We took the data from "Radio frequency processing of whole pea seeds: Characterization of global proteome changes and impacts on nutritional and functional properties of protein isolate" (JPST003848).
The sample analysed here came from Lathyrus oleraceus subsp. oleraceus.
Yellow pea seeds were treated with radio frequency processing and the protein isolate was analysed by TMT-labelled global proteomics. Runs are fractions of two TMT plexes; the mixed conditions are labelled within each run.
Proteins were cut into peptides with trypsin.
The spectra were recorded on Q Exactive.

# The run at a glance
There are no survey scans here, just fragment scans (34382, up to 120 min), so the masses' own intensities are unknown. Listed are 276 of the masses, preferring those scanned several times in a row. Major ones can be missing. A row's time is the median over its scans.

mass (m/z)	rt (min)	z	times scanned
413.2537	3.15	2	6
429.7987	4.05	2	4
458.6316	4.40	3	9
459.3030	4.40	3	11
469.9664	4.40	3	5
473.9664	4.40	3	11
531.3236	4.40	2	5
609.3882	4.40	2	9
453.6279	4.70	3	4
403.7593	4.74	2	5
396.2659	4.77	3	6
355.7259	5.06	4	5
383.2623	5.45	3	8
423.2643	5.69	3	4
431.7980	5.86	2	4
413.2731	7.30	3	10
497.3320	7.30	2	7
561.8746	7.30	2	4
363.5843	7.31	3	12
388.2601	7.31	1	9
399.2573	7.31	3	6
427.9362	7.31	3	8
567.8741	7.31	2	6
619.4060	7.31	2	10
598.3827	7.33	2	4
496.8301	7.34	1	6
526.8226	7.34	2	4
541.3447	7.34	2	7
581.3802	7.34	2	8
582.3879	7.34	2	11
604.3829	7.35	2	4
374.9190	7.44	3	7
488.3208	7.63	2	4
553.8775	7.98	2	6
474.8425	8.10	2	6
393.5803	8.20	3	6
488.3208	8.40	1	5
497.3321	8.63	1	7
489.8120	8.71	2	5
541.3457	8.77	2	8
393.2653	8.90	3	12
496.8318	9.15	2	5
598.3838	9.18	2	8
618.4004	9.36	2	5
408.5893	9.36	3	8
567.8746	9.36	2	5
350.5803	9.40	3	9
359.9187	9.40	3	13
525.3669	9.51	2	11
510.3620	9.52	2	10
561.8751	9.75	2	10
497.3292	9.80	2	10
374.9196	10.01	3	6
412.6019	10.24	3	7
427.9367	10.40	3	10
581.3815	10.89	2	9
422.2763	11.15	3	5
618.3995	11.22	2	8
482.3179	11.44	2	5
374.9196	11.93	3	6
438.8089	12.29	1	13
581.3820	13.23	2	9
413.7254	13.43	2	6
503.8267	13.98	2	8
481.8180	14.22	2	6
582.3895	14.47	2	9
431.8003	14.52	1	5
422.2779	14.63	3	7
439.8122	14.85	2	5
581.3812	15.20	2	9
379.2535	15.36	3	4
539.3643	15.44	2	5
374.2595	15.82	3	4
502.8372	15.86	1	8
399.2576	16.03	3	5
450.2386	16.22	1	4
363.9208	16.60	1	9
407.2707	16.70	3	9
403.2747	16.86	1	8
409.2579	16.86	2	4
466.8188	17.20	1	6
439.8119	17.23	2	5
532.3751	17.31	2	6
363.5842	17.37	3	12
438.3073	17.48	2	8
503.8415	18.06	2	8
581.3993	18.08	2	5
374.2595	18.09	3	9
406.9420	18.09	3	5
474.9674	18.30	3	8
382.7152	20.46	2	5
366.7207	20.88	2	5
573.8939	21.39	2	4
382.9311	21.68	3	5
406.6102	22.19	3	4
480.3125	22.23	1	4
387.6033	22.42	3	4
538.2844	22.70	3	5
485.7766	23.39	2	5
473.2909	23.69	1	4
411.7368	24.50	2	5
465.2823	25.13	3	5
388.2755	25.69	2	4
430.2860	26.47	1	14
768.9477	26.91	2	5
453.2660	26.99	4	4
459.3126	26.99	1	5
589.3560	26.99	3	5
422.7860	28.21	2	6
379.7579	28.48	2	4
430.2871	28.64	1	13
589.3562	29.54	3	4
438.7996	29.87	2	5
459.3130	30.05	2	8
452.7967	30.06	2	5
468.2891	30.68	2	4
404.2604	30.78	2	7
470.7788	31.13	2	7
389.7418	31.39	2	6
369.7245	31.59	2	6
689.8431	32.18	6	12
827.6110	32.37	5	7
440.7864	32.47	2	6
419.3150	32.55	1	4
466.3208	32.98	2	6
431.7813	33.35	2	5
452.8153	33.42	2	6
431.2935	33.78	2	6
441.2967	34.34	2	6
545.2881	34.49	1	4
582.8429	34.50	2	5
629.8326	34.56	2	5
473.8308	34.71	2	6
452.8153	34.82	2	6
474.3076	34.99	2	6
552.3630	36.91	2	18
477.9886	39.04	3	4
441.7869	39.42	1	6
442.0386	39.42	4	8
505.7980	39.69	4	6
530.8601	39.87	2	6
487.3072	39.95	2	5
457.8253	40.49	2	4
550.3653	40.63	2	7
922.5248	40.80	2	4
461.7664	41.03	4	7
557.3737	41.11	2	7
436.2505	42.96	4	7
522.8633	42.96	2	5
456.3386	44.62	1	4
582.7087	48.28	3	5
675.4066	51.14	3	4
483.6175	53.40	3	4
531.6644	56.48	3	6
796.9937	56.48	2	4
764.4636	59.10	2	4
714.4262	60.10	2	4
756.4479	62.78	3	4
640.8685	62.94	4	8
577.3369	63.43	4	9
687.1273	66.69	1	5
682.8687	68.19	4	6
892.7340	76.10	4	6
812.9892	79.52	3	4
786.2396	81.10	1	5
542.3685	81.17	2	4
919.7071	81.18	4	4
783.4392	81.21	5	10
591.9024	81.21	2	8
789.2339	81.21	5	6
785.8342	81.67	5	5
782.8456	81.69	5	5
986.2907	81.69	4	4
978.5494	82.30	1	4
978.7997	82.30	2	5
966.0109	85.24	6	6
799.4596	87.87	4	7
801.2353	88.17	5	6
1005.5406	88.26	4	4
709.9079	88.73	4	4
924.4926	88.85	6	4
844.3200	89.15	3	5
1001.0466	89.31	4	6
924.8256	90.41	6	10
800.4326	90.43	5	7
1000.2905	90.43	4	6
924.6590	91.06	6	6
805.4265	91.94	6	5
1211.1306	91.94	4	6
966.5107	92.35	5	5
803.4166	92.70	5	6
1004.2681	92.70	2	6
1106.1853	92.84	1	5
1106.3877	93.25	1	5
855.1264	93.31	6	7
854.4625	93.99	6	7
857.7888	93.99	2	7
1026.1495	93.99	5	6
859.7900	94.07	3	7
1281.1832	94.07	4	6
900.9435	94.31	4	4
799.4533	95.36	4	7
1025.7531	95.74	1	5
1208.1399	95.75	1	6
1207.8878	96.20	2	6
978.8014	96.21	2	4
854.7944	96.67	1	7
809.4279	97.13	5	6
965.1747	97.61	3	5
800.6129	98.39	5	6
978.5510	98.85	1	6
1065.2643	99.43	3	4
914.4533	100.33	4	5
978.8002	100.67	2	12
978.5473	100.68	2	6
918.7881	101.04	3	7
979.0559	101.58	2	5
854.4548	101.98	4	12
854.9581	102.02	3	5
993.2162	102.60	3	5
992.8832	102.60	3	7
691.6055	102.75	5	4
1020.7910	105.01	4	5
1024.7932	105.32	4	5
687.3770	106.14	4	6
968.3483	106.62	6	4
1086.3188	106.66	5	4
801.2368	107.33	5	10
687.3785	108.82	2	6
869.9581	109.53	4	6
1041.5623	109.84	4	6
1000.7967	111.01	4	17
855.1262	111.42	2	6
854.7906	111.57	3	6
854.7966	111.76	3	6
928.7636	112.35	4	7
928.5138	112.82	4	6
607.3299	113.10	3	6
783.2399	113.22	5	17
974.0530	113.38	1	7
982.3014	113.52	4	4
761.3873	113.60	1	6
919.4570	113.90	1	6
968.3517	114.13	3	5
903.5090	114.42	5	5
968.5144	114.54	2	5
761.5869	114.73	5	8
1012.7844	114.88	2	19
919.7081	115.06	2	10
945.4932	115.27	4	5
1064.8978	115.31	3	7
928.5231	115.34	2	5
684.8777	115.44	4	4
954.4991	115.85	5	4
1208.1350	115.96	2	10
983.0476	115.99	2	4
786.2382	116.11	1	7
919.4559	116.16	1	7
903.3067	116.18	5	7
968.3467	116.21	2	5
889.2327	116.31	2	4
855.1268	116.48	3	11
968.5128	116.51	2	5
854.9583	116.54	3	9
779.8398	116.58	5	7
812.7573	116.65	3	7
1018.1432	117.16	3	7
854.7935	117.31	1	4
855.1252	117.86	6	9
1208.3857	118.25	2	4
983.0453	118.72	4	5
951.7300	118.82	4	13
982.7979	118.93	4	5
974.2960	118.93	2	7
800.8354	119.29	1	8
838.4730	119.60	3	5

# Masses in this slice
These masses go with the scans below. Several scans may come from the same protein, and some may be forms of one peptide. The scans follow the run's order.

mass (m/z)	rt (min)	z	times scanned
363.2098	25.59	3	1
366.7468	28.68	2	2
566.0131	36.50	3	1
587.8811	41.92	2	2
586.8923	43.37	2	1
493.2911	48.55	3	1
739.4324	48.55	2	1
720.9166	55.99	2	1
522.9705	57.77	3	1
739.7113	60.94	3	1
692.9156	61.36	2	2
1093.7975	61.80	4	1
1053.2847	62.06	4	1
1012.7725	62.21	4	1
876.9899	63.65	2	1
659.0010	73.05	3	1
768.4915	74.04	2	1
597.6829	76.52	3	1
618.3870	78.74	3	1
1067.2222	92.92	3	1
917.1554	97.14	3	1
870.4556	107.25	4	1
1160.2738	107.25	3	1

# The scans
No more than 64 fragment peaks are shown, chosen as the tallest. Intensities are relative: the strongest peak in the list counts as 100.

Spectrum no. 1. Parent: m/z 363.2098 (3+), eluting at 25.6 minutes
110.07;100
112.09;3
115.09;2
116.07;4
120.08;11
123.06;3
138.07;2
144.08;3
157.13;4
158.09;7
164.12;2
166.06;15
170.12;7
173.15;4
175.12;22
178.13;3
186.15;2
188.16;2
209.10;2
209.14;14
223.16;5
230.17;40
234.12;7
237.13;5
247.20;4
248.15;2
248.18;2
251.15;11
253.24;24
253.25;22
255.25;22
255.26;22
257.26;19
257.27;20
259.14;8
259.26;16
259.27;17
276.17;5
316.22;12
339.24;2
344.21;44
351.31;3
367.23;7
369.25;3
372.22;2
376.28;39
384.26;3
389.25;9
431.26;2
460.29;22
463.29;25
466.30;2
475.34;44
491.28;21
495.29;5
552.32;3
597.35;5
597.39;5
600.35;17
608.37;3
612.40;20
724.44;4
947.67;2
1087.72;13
Annotated peaks: 175.12 y(1) +R, 276.17 y(2) +T, 389.25 y(3) +L, 460.29 y(4) +A, 597.35 y(5) +H, 344.21 b(1) +(tmt)-N, 491.28 b(2) +F, 158.09 y(1)-NH3, 259.14 y(2)-NH3, 372.22 y(3)-NH3, 316.22 a(1), 463.29 a(2), 600.35 a(3), 110.07 imm. H, 112.09 imm. R-NH3, 120.08 imm. F, 230.17 intact tag
ID: (tmt)-NFHALTR (prob. 90%)

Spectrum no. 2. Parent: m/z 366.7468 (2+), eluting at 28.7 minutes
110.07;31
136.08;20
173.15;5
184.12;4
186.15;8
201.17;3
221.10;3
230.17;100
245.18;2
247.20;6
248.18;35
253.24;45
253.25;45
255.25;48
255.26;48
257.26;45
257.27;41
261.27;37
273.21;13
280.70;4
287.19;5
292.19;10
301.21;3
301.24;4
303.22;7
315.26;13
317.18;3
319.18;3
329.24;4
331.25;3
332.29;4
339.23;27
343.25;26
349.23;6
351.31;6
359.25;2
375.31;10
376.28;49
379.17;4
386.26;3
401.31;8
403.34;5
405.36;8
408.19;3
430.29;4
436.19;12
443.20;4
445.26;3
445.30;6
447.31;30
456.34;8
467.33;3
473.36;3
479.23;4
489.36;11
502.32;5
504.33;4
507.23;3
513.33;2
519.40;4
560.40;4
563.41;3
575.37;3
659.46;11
Annotated peaks: none
ID: unidentified

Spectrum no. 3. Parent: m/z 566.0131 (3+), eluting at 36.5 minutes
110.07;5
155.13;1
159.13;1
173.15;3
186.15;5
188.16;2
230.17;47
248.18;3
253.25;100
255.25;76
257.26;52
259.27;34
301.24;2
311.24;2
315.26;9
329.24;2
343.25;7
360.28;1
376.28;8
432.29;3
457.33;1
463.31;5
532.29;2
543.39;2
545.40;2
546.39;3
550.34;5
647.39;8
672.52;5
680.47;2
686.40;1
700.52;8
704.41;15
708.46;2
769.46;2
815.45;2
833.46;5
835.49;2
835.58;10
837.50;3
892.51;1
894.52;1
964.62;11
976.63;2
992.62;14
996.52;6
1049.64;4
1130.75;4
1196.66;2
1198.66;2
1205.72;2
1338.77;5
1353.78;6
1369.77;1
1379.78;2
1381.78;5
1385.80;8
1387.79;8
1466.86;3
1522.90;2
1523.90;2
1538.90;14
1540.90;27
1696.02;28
Annotated peaks: 376.28 y(1) +K(tmt), 463.31 y(2) +S, 550.34 y(3) +S, 647.39 y(4) +P, 704.41 y(5) +G, 833.46 y(6) +E, 996.52 y(7) +Y, 1353.78 y(8) +K(tmt), 343.25 b(1) +(tmt)-I, 700.52 b(2) +K(tmt), 432.29 b(3)(2+) +Y, 992.62 b(4) +E, 1049.64 b(5) +G, 686.40 y(5)-H2O, 815.45 y(6)-H2O, 315.26 a(1), 672.52 a(2), 835.58 a(3), 964.62 a(4), 1696.02 p, 230.17 intact tag
ID: (tmt)-IK(tmt)YEGPSSK(tmt) (prob. 99%)

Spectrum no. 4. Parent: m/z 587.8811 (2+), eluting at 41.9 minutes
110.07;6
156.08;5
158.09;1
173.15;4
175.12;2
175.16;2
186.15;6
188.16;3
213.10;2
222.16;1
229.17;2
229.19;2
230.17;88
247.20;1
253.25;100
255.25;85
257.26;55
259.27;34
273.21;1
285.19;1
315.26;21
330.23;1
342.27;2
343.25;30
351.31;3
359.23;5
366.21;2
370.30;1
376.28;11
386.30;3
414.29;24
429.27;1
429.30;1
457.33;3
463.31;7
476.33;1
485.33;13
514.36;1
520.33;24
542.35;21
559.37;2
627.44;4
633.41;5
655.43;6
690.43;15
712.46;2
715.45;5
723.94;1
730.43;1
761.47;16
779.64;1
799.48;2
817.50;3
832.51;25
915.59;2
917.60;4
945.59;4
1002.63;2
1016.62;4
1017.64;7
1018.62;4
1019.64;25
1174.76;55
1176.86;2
Annotated peaks: 376.28 y(1) +K(tmt), 463.31 y(2) +S, 520.33 y(3) +G, 633.41 y(4) +I, 690.43 y(5) +G, 761.47 y(6) +A, 832.51 y(7) +A, 343.25 b(1) +(tmt)-I, 414.29 b(2) +A, 485.33 b(3) +A, 542.35 b(4) +G, 655.43 b(5) +I, 712.46 b(6) +G, 799.48 b(7) +S, 315.26 a(1), 386.30 a(2), 457.33 a(3), 514.36 a(4), 627.44 a(5), 1174.76 p, 230.17 intact tag
ID: (tmt)-IAAGIGSK(tmt) (prob. 99%)

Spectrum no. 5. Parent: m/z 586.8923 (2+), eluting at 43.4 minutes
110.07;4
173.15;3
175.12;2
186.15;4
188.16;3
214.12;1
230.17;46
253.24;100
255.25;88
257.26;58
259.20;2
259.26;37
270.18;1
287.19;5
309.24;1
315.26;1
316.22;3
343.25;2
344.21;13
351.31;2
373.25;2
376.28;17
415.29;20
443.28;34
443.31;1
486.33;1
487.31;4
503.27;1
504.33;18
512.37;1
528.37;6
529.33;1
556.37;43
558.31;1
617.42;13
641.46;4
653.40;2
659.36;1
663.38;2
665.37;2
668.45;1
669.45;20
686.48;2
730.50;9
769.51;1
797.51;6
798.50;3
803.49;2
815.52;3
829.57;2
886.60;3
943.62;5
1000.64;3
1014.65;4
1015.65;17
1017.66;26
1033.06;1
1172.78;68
Annotated peaks: 376.28 y(1) +K(tmt), 504.33 y(2) +Q, 617.42 y(3) +I, 730.50 y(4) +L, 829.57 y(5) +V, 415.29 y(5)(2+), 886.60 y(6) +G, 287.19 b(1) +(tmt)-G, 344.21 b(2) +G, 443.28 b(3) +V, 556.37 b(4) +L, 669.45 b(5) +I, 797.51 b(6) +Q, 486.33 y(2)-H2O, 487.31 y(2)-NH3, 259.20 a(1), 316.22 a(2), 528.37 a(4), 641.46 a(5), 769.51 a(6), 1172.78 p, 270.18 int GVL, 230.17 intact tag
ID: (tmt)-GGVLIQK(tmt) (prob. 98%)

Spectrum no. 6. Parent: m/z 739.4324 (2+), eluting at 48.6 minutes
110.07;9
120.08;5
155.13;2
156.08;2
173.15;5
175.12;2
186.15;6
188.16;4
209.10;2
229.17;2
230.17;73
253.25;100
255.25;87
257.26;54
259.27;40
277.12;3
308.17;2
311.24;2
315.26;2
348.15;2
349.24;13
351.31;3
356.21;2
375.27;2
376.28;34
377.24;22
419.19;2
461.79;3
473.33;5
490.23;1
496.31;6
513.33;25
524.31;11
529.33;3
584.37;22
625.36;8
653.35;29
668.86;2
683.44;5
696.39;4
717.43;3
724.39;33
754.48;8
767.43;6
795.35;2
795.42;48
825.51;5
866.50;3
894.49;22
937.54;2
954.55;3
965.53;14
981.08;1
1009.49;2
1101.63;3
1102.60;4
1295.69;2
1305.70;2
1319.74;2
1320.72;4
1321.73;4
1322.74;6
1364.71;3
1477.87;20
Annotated peaks: 376.28 y(1) +K(tmt), 513.33 y(2) +H, 584.37 y(3) +A, 683.44 y(4) +V, 754.48 y(5) +A, 825.51 y(6) +A, 954.55 y(7) +E, 1101.63 y(8) +F, 377.24 b(1) +(tmt)-F, 524.31 b(2) +F, 653.35 b(3) +E, 724.39 b(4) +A, 795.42 b(5) +A, 894.49 b(6) +V, 965.53 b(7) +A, 937.54 y(7)-NH3, 349.24 a(1), 496.31 a(2), 625.36 a(3), 696.39 a(4), 767.43 a(5), 866.50 a(6), 209.10 int AH, 277.12 int FE, 308.17 int VAH, 348.15 int FEA, 419.19 int FEAA, 110.07 imm. H, 120.08 imm. F, 230.17 intact tag
ID: (tmt)-FFEAAVAHK(tmt) (prob. 99%)

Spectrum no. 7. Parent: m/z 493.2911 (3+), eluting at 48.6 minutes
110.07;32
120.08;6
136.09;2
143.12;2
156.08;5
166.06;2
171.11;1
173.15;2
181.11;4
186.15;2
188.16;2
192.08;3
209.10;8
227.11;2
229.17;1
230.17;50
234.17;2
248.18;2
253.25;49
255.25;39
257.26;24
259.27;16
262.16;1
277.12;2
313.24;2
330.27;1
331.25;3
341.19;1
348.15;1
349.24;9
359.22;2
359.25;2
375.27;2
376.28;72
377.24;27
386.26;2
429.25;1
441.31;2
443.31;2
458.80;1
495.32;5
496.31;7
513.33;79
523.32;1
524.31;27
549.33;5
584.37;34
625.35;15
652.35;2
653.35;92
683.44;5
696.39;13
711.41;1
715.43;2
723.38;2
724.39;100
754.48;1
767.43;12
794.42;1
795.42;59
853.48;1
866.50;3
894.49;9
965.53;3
Same neutral mass as scan 6, at another charge and at about the same time. Shared peaks include that scan's b(5), b(6), b(7), y(1), y(2), y(3), y(4) and y(5).
Annotated peaks: 376.28 y(1) +K(tmt), 513.33 y(2) +H, 584.37 y(3) +A, 683.44 y(4) +V, 754.48 y(5) +A, 377.24 b(1) +(tmt)-F, 524.31 b(2) +F, 653.35 b(3) +E, 724.39 b(4) +A, 795.42 b(5) +A, 894.49 b(6) +V, 965.53 b(7) +A, 359.25 y(1)-NH3, 495.32 y(2)-H2O, 349.24 a(1), 496.31 a(2), 625.35 a(3), 696.39 a(4), 767.43 a(5), 866.50 a(6), 143.12 int AV-CO, 171.11 int AV, 181.11 int AH-CO, 209.10 int AH, 277.12 int FE, 348.15 int FEA, 110.07 imm. H, 120.08 imm. F, 230.17 intact tag
ID: (tmt)-FFEAAVAHK(tmt) (prob. 99%)

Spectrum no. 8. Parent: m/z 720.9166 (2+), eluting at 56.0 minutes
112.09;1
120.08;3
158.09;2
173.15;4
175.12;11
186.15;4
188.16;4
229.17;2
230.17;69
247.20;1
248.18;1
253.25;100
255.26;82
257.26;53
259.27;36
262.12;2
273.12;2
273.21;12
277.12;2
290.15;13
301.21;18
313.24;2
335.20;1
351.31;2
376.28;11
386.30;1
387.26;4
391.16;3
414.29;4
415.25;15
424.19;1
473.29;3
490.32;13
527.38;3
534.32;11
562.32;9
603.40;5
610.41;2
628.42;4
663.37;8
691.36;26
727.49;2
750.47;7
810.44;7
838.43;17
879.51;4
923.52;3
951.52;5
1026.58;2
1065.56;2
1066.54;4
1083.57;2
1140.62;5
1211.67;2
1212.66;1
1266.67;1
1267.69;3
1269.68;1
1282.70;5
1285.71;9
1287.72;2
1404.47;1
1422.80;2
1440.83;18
Annotated peaks: 376.28 y(1) +K(tmt), 490.32 y(2) +N, 603.40 y(3) +I, 750.47 y(4) +F, 879.51 y(5) +E, 1026.58 y(6) +F, 1140.62 y(7) +N, 301.21 b(1) +(tmt)-A, 415.25 b(2) +N, 562.32 b(3) +F, 691.36 b(4) +E, 838.43 b(5) +F, 951.52 b(6) +I, 1065.56 b(7) +N, 473.29 y(2)-NH3, 273.21 a(1), 387.26 a(2), 534.32 a(3), 663.37 a(4), 810.44 a(5), 923.52 a(6), 1440.83 p, 391.16 int NFE, 424.19 int FEF, 120.08 imm. F, 230.17 intact tag
ID: (tmt)-ANFEFINK(tmt) (prob. 99%)

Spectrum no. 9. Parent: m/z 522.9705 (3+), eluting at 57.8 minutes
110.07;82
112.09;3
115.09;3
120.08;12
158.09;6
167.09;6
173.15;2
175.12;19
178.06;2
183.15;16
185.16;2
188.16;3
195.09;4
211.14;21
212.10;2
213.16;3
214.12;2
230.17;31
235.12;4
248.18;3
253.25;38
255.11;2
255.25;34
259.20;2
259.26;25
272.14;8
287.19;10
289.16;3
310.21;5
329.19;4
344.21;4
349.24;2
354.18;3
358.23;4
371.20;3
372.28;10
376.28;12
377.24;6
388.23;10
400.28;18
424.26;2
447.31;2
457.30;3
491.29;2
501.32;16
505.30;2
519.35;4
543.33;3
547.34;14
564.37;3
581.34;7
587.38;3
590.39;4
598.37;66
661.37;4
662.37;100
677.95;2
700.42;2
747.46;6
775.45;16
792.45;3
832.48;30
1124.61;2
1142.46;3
Annotated peaks: 175.12 y(1) +R, 289.16 y(2) +N, 388.23 y(3) +V, 501.32 y(4) +L, 598.37 y(5) +P, 792.45 y(7) +GH, 287.19 b(1) +(tmt)-G, 400.28 b(2) +L, 547.34 b(3) +F, 662.37 b(4) +D, 775.45 b(5) +L, 832.48 b(6) +G, 158.09 y(1)-NH3, 272.14 y(2)-NH3, 371.20 y(3)-NH3, 581.34 y(5)-NH3, 259.20 a(1), 372.28 a(2), 519.35 a(3), 747.46 a(5), 167.09 int GH-CO, 183.15 int PL-CO, 185.16 int LV-CO, 195.09 int GH, 211.14 int PL, 213.16 int LV, 214.12 int VN, 235.12 int HP, 310.21 int PLV, 424.26 int PLVN, 110.07 imm. H, 112.09 imm. R-NH3, 120.08 imm. F, 230.17 intact tag
ID: (tmt)-GLFDLGHPLVNR (prob. 99%)

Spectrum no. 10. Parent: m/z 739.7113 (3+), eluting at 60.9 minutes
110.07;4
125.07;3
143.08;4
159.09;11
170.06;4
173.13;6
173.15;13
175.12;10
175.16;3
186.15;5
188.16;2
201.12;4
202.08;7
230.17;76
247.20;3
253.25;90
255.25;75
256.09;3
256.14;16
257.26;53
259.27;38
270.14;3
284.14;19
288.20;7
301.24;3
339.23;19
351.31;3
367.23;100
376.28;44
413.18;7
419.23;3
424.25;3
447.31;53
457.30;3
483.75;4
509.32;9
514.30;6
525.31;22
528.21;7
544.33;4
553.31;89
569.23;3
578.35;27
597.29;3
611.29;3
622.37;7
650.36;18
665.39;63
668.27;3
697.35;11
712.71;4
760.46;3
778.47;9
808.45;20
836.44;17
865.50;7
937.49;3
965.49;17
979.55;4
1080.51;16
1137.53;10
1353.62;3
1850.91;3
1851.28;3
Annotated peaks: 376.28 y(1) +K(tmt), 447.31 y(2) +A, 578.35 y(3) +M, 665.39 y(4) +S, 778.47 y(5) +L, 865.50 y(6) +S, 979.55 y(7) +N, 1850.91 y(14), 367.23 b(1) +(tmt)-H, 553.31 b(2) +W, 650.36 b(3) +P, 836.44 b(4) +W, 965.49 b(5) +E, 1080.51 b(6) +D, 1137.53 b(7) +G, 760.46 y(5)-H2O, 424.25 y(6)-H2O(2+), 339.23 a(1), 525.31 a(2), 622.37 a(3), 808.45 a(4), 937.49 a(5), 173.13 int SL-CO, 201.12 int SL, 202.08 int NS, 256.14 int WP-CO, 284.14 int WP, 413.18 int PWE, 528.21 int PWED, 110.07 imm. H, 159.09 imm. W, 230.17 intact tag
ID: (tmt)-HWPWEDGTNSLSMAK(tmt) (prob. 99%)

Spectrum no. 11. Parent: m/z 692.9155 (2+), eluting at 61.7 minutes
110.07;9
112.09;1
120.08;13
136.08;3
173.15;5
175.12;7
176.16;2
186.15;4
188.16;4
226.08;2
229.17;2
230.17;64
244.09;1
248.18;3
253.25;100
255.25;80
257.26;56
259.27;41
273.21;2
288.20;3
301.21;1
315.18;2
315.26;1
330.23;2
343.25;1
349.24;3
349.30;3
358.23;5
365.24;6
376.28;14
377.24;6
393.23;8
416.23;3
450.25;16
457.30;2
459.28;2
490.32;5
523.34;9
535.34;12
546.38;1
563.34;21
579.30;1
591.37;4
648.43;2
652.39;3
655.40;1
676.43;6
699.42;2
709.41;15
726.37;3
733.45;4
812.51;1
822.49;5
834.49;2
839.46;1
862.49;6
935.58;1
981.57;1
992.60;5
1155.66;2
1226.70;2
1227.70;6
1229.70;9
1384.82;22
Annotated peaks: 376.28 y(1) +K(tmt), 523.34 y(2) +F, 652.39 y(3) +E, 709.41 y(4) +G, 822.49 y(5) +I, 935.58 y(6) +L, 992.60 y(7) +G, 393.23 b(1) +(tmt)-Y, 450.25 b(2) +G, 563.34 b(3) +L, 676.43 b(4) +I, 733.45 b(5) +G, 862.49 b(6) +E, 365.24 a(1), 535.34 a(3), 648.43 a(4), 834.49 a(6), 1384.82 p, 120.08 imm. F, 136.08 imm. Y, 230.17 intact tag
ID: (tmt)-YGLIGEFK(tmt) (prob. 99%)

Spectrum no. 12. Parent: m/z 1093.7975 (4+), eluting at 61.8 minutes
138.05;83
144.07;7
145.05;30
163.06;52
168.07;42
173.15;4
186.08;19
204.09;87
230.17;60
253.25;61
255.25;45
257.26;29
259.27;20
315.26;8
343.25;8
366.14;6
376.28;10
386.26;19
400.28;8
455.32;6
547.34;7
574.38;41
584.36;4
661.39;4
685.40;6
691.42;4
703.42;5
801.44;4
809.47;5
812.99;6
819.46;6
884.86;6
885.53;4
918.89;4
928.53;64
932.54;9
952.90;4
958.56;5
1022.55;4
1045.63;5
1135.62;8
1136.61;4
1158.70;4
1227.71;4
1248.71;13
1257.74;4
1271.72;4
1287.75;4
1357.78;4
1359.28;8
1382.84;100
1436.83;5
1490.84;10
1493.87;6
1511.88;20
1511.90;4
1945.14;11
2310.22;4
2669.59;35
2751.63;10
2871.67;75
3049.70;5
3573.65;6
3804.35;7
Annotated peaks: 376.28 y(1) +K(tmt), 574.38 y(3) +PT, 703.42 y(4) +E, 928.53 y(6) +PQ, 1382.84 y(8) +PK(tmt), 1511.88 y(9) +E, 812.99 y(10)(2+) +I, 343.25 b(1) +(tmt)-I, 400.28 b(2) +G, 547.34 b(3) +F, 661.39 b(4) +N, 819.46 b(6) +GT, 932.54 b(7) +L, 1045.63 b(8) +L, 1158.70 b(9) +I, 1287.75 b(10) +E, 685.40 y(4)-H2O, 1493.87 y(9)-H2O, 801.44 b(6)-H2O, 315.26 a(1), 138.05 HexNAc fragment oxonium, 144.07 HexNAc fragment oxonium, 168.07 HexNAc-2H2O oxonium, 186.08 HexNAc-H2O oxonium, 204.09 HexNAc oxonium, 366.14 HexHexNAc oxonium, 1436.83 Y1(2+), 2669.59 Y0, 455.32 int PK(tmt), 584.36 int EPK(tmt), 809.47 int PK(tmt)PQE, 230.17 intact tag
ID: (tmt)-IGFN(HexNAc2Hex8)GTLLIEPK(tmt)PQEPTK(tmt) (prob. 90%)

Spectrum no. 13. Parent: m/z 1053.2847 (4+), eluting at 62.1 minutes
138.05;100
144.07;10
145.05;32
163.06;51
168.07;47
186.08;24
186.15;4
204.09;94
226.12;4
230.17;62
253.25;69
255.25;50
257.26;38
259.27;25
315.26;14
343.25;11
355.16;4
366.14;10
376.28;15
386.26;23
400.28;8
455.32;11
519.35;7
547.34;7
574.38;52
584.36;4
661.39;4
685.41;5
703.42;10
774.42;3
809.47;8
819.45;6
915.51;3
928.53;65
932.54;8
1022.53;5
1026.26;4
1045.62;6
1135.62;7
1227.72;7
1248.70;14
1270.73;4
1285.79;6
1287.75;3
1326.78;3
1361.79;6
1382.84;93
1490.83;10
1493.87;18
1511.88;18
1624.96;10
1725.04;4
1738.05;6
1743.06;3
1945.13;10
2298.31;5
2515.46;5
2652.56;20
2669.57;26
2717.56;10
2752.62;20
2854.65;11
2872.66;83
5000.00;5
Annotated peaks: 376.28 y(1) +K(tmt), 574.38 y(3) +PT, 703.42 y(4) +E, 928.53 y(6) +PQ, 1285.79 y(7) +K(tmt), 1382.84 y(8) +P, 1511.88 y(9) +E, 1624.96 y(10) +I, 1738.05 y(11) +L, 343.25 b(1) +(tmt)-I, 400.28 b(2) +G, 547.34 b(3) +F, 661.39 b(4) +N, 819.45 b(6) +GT, 932.54 b(7) +L, 1045.62 b(8) +L, 1287.75 b(10) +IE, 685.41 y(4)-H2O, 1493.87 y(9)-H2O, 915.51 b(7)-NH3, 1270.73 b(10)-NH3, 1725.04 b(12)-NH3, 315.26 a(1), 519.35 a(3), 138.05 HexNAc fragment oxonium, 144.07 HexNAc fragment oxonium, 168.07 HexNAc-2H2O oxonium, 186.08 HexNAc-H2O oxonium, 204.09 HexNAc oxonium, 366.14 HexHexNAc oxonium, 2669.57 Y0, 2872.66 Y1, 226.12 int PQ, 355.16 int PQE, 455.32 int PK(tmt), 584.36 int EPK(tmt), 809.47 int PK(tmt)PQE, 230.17 intact tag
ID: (tmt)-IGFN(HexNAc2Hex7)GTLLIEPK(tmt)PQEPTK(tmt) (prob. 90%)

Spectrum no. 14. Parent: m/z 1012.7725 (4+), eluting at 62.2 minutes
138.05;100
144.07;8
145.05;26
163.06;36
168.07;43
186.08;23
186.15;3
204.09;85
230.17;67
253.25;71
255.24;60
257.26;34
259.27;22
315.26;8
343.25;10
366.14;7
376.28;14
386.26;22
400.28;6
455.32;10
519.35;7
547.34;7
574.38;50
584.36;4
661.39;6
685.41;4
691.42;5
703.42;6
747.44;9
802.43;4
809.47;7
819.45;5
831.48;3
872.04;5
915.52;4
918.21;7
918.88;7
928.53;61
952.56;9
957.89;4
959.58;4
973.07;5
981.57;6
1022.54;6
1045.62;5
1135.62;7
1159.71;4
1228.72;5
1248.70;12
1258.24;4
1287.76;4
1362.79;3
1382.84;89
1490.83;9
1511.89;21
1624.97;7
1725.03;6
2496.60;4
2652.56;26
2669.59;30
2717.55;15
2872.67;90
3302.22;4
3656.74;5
Annotated peaks: 376.28 y(1) +K(tmt), 574.38 y(3) +PT, 703.42 y(4) +E, 831.48 y(5) +Q, 928.53 y(6) +P, 1382.84 y(8) +PK(tmt), 1511.89 y(9) +E, 1624.97 y(10) +I, 343.25 b(1) +(tmt)-I, 400.28 b(2) +G, 547.34 b(3) +F, 661.39 b(4) +N, 819.45 b(6) +GT, 1045.62 b(8) +LL, 1287.76 b(10) +IE, 685.41 y(4)-H2O, 747.44 y(9)-H2O(2+), 802.43 b(6)-NH3, 915.52 b(7)-NH3, 1725.03 b(12)-NH3, 315.26 a(1), 519.35 a(3), 138.05 HexNAc fragment oxonium, 144.07 HexNAc fragment oxonium, 168.07 HexNAc-2H2O oxonium, 186.08 HexNAc-H2O oxonium, 204.09 HexNAc oxonium, 366.14 HexHexNAc oxonium, 2669.59 Y0, 2872.67 Y1, 455.32 int PK(tmt), 584.36 int EPK(tmt), 809.47 int PK(tmt)PQE, 230.17 intact tag
ID: (tmt)-IGFN(HexNAc2Hex6)GTLLIEPK(tmt)PQEPTK(tmt) (prob. 90%)

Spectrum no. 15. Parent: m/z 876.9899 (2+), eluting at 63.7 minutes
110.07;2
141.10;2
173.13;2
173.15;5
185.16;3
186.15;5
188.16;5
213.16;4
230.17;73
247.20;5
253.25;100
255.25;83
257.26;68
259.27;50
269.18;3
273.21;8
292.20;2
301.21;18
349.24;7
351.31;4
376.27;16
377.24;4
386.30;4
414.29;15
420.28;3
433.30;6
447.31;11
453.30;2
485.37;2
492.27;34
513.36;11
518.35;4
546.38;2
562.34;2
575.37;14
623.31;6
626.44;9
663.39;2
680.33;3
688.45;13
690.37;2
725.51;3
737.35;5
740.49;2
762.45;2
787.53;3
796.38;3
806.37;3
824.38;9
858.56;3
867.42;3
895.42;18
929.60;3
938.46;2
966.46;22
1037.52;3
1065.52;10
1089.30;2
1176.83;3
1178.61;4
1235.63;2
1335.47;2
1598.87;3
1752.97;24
Annotated peaks: 376.27 y(1) +K(tmt), 447.31 y(2) +A, 518.35 y(3) +A, 575.37 y(4) +G, 688.45 y(5) +L, 787.53 y(6) +V, 858.56 y(7) +A, 929.60 y(8) +A, 377.24 b(1) +(tmt)-F, 492.27 b(2) +D, 623.31 b(3) +M, 680.33 b(4) +G, 737.35 b(5) +G, 824.38 b(6) +S, 895.42 b(7) +A, 966.46 b(8) +A, 1065.52 b(9) +V, 1178.61 b(10) +L, 1235.63 b(11) +G, 806.37 b(6)-H2O, 349.24 a(1), 796.38 a(6), 867.42 a(7), 938.46 a(8), 1037.52 a(9), 1752.97 p, 230.17 intact tag
ID: (tmt)-FDMGGSAAVLGAAK(tmt) (prob. 99%)

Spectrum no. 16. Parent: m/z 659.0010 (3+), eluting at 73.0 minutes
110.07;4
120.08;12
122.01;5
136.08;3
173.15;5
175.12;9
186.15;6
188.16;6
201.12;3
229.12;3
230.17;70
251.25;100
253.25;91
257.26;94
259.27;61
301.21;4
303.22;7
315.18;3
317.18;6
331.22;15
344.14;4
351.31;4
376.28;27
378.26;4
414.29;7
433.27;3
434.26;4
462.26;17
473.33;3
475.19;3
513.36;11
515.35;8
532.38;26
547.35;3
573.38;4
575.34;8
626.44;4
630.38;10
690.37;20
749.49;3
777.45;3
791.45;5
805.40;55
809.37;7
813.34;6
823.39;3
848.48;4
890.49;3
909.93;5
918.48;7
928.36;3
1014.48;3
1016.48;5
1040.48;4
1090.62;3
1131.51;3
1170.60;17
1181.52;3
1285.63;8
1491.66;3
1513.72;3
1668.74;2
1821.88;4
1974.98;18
Annotated peaks: 376.28 y(1) +K[+229.1629], 532.38 y(2) +R, 1170.60 y(7), 1285.63 y(8) +D, 1513.72 y(10) +LD, 331.22 b(1) +[+229.1629]-T, 462.26 b(2) +M, 575.34 b(3) +L, 690.37 b(4) +D, 805.40 b(5) +D, 918.48 b(6) +L, 1181.52 b(8) +C[+45.9877]N, 515.35 y(2)-NH3, 630.38 y(3)-NH3, 777.45 y(4)-NH3, 1040.48 y(6)-NH3, 303.22 a(1), 434.26 a(2), 547.35 a(3), 890.49 a(6), 1974.98 p, 344.14 int LDD, 475.19 int MLDD, 120.08 imm. F, 230.17 intact tag
ID: [+229.1629]-TMLDDLC[+45.9877]NFDRK[+229.1629] (prob. 90%)

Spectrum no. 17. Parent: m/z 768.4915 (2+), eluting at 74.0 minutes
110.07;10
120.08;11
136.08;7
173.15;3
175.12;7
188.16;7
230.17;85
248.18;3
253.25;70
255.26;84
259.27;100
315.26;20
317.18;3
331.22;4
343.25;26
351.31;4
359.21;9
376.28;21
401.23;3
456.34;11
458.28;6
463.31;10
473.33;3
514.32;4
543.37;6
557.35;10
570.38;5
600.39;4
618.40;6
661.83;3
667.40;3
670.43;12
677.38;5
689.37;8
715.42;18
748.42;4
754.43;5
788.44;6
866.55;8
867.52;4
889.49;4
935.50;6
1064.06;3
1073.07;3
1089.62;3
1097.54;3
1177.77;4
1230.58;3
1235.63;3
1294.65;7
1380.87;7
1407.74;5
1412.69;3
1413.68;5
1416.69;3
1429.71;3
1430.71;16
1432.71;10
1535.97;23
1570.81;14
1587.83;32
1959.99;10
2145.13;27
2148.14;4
Annotated peaks: 175.12 y(1) +R, 866.55 y(8), 1177.77 y(11) +VVI, 359.21 b(1) +(tmt)-E, 458.28 b(2) +V, 557.35 b(3) +V, 670.43 b(4) +I, 331.22 a(1), 1535.97 p, 230.17 intact tag
ID: (tmt)-EVVIPITGPLIR (prob. 60%)

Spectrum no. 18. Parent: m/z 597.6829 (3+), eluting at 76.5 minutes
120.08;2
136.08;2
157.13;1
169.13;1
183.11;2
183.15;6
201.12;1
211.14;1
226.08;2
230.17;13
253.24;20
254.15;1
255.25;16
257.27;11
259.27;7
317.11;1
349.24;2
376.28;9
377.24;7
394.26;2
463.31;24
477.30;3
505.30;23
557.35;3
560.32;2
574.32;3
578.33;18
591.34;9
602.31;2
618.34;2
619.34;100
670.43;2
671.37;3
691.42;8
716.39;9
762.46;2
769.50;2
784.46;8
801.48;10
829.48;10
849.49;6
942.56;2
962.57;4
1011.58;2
Annotated peaks: 376.28 y(1) +K(tmt), 463.31 y(2) +S, 578.33 y(3) +D, 691.42 y(4) +L, 762.46 y(5) +A, 849.49 y(6) +S, 962.57 y(7) +L, 377.24 b(1) +(tmt)-F, 505.30 b(2) +Q, 619.34 b(3) +N, 716.39 b(4) +P, 829.48 b(5) +I, 942.56 b(6) +L, 560.32 y(3)-H2O, 602.31 b(3)-NH3, 1011.58 b(7)-H2O, 349.24 a(1), 477.30 a(2), 591.34 a(3), 801.48 a(5), 183.11 int LS-H2O, 183.15 int PI-CO, 201.12 int LS, 211.14 int PI, 120.08 imm. F, 230.17 intact tag
ID: (tmt)-FQNPILSALDSK(tmt) (prob. 90%)

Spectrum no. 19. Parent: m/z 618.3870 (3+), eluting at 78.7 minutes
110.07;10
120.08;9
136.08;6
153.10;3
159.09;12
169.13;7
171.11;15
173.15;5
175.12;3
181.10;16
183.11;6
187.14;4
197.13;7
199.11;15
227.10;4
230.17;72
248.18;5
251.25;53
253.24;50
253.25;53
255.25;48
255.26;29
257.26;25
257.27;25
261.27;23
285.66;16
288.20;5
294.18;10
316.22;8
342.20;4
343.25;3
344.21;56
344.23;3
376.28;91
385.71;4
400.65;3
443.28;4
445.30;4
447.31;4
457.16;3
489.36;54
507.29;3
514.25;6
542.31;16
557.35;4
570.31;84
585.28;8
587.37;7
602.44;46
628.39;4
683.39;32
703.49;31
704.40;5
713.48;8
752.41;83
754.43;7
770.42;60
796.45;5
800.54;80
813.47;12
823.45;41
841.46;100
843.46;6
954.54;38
Annotated peaks: 376.28 y(1) +K(tmt), 489.36 y(2) +L, 602.44 y(3) +L, 703.49 y(4) +T, 800.54 y(5) +P, 344.21 b(1) +(tmt)-N, 570.31 b(3) +PE, 683.39 b(4) +I, 770.42 b(5) +S, 841.46 b(6) +A, 954.54 b(7) +L, 752.41 b(5)-H2O, 823.45 b(6)-H2O, 316.22 a(1), 542.31 a(3), 813.47 a(6), 169.13 int VP-CO, 171.11 int PT-CO, 181.10 int PT-H2O, 197.13 int VP, 199.11 int PT, 227.10 int PE, 230.17 intact tag
ID: (tmt)-NPEISALVPTLLK(tmt) (prob. 99%)

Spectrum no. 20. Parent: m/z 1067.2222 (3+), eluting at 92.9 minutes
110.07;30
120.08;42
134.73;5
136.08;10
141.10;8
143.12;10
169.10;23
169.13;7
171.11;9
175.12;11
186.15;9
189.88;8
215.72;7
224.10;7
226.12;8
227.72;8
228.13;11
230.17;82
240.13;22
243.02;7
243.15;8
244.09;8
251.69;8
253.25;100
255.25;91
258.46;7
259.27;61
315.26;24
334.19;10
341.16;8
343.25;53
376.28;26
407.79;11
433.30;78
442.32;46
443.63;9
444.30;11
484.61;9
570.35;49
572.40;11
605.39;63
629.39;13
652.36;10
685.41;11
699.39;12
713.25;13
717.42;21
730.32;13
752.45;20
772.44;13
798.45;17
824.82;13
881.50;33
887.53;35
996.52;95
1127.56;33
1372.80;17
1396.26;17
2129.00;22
Annotated peaks: 376.28 y(1) +K(tmt), 433.30 y(2) +G, 570.35 y(3) +H, 717.42 y(4) +F, 887.53 y(6) +GL, 1372.80 y(11), 343.25 b(1) +(tmt)-I, 442.32 b(2) +V, 605.39 b(3) +Y, 752.45 b(4) +F, 881.50 b(5) +E, 996.52 b(6) +D, 1127.56 b(7) +M, 315.26 a(1), 141.10 int AP-CO, 143.12 int GL-CO, 169.10 int AP, 171.11 int GL, 240.13 int APA, 244.09 int NE, 110.07 imm. H, 120.08 imm. F, 136.08 imm. Y, 230.17 intact tag
ID: (tmt)-IVYFEDMNEGLESAPAAFVGLFHGK(tmt) (prob. 99%)

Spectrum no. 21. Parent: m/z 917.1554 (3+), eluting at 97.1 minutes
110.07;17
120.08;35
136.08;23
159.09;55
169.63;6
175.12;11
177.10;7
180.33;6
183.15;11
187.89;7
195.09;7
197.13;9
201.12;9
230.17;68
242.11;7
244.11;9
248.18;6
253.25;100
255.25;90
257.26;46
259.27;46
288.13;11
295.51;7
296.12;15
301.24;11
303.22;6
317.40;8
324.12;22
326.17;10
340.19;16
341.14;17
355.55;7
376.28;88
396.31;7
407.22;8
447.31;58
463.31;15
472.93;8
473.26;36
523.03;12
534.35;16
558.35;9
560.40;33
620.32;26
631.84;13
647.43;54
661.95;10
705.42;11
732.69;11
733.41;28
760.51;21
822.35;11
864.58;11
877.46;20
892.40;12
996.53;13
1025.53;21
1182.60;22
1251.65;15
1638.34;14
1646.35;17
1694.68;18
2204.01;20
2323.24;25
Annotated peaks: 376.28 y(1) +K(tmt), 447.31 y(2) +A, 560.40 y(3) +I, 647.43 y(4) +S, 760.51 y(5) +I, 473.26 b(3) +(tmt)-AGD, 620.32 b(4) +F, 733.41 b(5) +I, 877.46 b(7) +SG, 1182.60 b(10) +FTG, 705.42 a(5), 120.08 imm. F, 136.08 imm. Y, 159.09 imm. W, 230.17 intact tag
ID: (tmt)-AGDFISGFTGWEEYSIISIAK(tmt) (prob. 99%)

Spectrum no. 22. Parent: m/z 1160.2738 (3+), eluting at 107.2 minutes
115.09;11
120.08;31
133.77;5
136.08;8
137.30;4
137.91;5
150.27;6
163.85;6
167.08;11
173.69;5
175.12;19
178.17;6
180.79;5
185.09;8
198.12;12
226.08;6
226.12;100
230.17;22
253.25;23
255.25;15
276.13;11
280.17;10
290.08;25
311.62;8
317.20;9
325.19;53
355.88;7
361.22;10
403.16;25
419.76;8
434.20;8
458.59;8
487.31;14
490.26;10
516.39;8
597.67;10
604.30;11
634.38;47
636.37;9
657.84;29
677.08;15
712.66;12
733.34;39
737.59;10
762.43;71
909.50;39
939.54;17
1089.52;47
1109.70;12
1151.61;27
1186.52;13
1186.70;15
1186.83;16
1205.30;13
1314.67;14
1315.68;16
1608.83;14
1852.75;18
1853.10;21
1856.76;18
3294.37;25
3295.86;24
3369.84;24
Annotated peaks: 175.12 y(1) +R, 361.22 y(3) +SV, 490.26 y(4) +E, 604.30 y(5) +N, 733.34 y(6) +E, 1089.52 y(10), 317.20 b(1) +(tmt)-S, 487.31 b(3) +LG, 634.38 b(4) +F, 762.43 b(5) +Q, 909.50 b(6) +F, 1151.61 b(8) +QN, 1314.67 b(9) +Y, 1186.52 y(11)-H2O, 325.19 int PQV, 120.08 imm. F, 136.08 imm. Y, 230.17 intact tag
ID: (tmt)-SLGFQFQNYLPQVLPSILDGLADENESVR (prob. 90%)

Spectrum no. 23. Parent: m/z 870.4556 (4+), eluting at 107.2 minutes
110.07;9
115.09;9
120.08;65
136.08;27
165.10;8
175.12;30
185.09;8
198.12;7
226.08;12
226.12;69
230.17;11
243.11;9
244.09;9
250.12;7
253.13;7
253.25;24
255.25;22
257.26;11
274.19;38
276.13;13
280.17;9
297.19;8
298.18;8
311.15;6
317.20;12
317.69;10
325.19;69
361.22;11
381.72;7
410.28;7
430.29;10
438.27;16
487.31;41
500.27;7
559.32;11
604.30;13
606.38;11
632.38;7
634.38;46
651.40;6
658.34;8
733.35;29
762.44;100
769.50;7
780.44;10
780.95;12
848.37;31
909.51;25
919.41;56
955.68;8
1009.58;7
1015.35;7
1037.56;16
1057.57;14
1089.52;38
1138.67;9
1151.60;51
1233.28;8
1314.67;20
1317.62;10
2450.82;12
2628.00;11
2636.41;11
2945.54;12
The same neutral mass as scan 22, at another charge and at about the same time. Recurring here: scan 22's b(6), b(8), b(9), y(1), y(3), y(5), y(6) and y(10).
Annotated peaks: 175.12 y(1) +R, 274.19 y(2) +V, 361.22 y(3) +S, 604.30 y(5) +NE, 733.35 y(6) +E, 848.37 y(7) +D, 919.41 y(8) +A, 1089.52 y(10) +GL, 1317.62 y(12) +LD, 317.20 b(1) +(tmt)-S, 430.29 b(2) +L, 487.31 b(3) +G, 634.38 b(4) +F, 762.44 b(5) +Q, 909.51 b(6) +F, 1037.56 b(7) +Q, 1151.60 b(8) +N, 1314.67 b(9) +Y, 185.09 int PS, 198.12 int PQ-CO, 226.08 int EN-H2O, 226.12 int PQ, 243.11 int QN, 244.09 int EN, 276.13 int FQ, 280.17 int LPS-H2O, 298.18 int LPS, 325.19 int PQV, 438.27 int LPQV, 120.08 imm. F, 136.08 imm. Y, 230.17 intact tag
ID: (tmt)-SLGFQFQNYLPQVLPSILDGLADENESVR (prob. 99%)

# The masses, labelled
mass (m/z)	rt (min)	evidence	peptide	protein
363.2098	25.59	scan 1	(tmt)-NFHALTR	Malate dehydrogenase [NADP], chloroplastic (P21528)
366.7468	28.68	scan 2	unlabelled	-
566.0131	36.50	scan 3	(tmt)-IK(tmt)YEGPSSK(tmt)	Xylose isomerase (A0A9D4XA28)
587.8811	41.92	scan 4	(tmt)-IAAGIGSK(tmt)	Leucine aminopeptidase 1 (A0A9D4YLM9)
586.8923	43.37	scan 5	(tmt)-GGVLIQK(tmt)	Malate dehydrogenase [NADP], chloroplastic (P21528)
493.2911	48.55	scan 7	(tmt)-FFEAAVAHK(tmt)	Xylose isomerase (A0A9D4XA28)
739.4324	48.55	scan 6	(tmt)-FFEAAVAHK(tmt)	Xylose isomerase (A0A9D4XA28)
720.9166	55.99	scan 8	(tmt)-ANFEFINK(tmt)	Xylose isomerase (A0A9D4XA28)
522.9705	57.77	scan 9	(tmt)-GLFDLGHPLVNR	Outer envelope pore protein 16-2, chloroplastic (A0A9D5GZ63)
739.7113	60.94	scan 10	(tmt)-HWPWEDGTNSLSMAK(tmt)	Xylose isomerase (A0A9D4XA28)
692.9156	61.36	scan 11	(tmt)-YGLIGEFK(tmt)	Xylose isomerase (A0A9D4XA28)
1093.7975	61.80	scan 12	(tmt)-IGFN(HexNAc2Hex8)GTLLIEPK(tmt)PQEPTK(tmt)	Xylose isomerase (A0A9D4XA28)
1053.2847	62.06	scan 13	(tmt)-IGFN(HexNAc2Hex7)GTLLIEPK(tmt)PQEPTK(tmt)	Xylose isomerase (A0A9D4XA28)
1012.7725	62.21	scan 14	(tmt)-IGFN(HexNAc2Hex6)GTLLIEPK(tmt)PQEPTK(tmt)	Xylose isomerase (A0A9D4XA28)
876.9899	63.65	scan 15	(tmt)-FDMGGSAAVLGAAK(tmt)	Leucine aminopeptidase 1 (A0A9D4YLM9)
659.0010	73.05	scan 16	[+229.1629]-TMLDDLC[+45.9877]NFDRK[+229.1629]	Outer envelope pore protein 16-2, chloroplastic (A0A9D5GZ63)
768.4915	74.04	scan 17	(tmt)-EVVIPITGPLIR (uncertain)	TOG domain-containing protein (A0A9D5AZ25), if the peptide is right
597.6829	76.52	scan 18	(tmt)-FQNPILSALDSK(tmt)	Leucine aminopeptidase 1 (A0A9D4YLM9)
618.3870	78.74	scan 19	(tmt)-NPEISALVPTLLK(tmt)	TOG domain-containing protein (A0A9D5AZ25)
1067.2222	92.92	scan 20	(tmt)-IVYFEDMNEGLESAPAAFVGLFHGK(tmt)	Enoyl reductase (ER) domain-containing protein (A0A9D4Y3R0)
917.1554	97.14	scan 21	(tmt)-AGDFISGFTGWEEYSIISIAK(tmt)	Enoyl reductase (ER) domain-containing protein (A0A9D4Y3R0)
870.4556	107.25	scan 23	(tmt)-SLGFQFQNYLPQVLPSILDGLADENESVR	TOG domain-containing protein (A0A9D5AZ25)
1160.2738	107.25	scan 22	(tmt)-SLGFQFQNYLPQVLPSILDGLADENESVR	TOG domain-containing protein (A0A9D5AZ25)

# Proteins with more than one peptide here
- Scans 1 and 5: 2 peptides of Malate dehydrogenase [NADP], chloroplastic (P21528). These scans cover residues 245-251 and 321-327 of its 441 residues.
- Scans 3, 6, 7, 8, 10, 11, 12, 13 and 14: 6 peptides of Xylose isomerase (KIW84_040385, A0A9D4XA28). These scans cover residues 54-62, 109-123, 128-135, 255-263, 266-283 and 300-307 of its 479 residues.
- Scans 4, 15 and 18: 3 peptides of Leucine aminopeptidase 1 (KIW84_010593, A0A9D4YLM9). These scans cover residues 104-115, 141-148 and 364-377 of its 571 residues.
- Scans 9 and 16: 2 peptides of Outer envelope pore protein 16-2, chloroplastic (KIW84_014402, A0A9D5GZ63). These scans cover residues 36-59 of its 205 residues.
- Scans 19, 22 and 23: 2 peptides of TOG domain-containing protein (KIW84_030259, A0A9D5AZ25). These scans cover residues 1534-1546 and 1728-1756 of its 2631 residues. Scan 17 may belong here too.
- Scans 20 and 21: 2 peptides of Enoyl reductase (ER) domain-containing protein (KIW84_036265, A0A9D4Y3R0). These scans cover residues 96-116 and 311-335 of its 347 residues.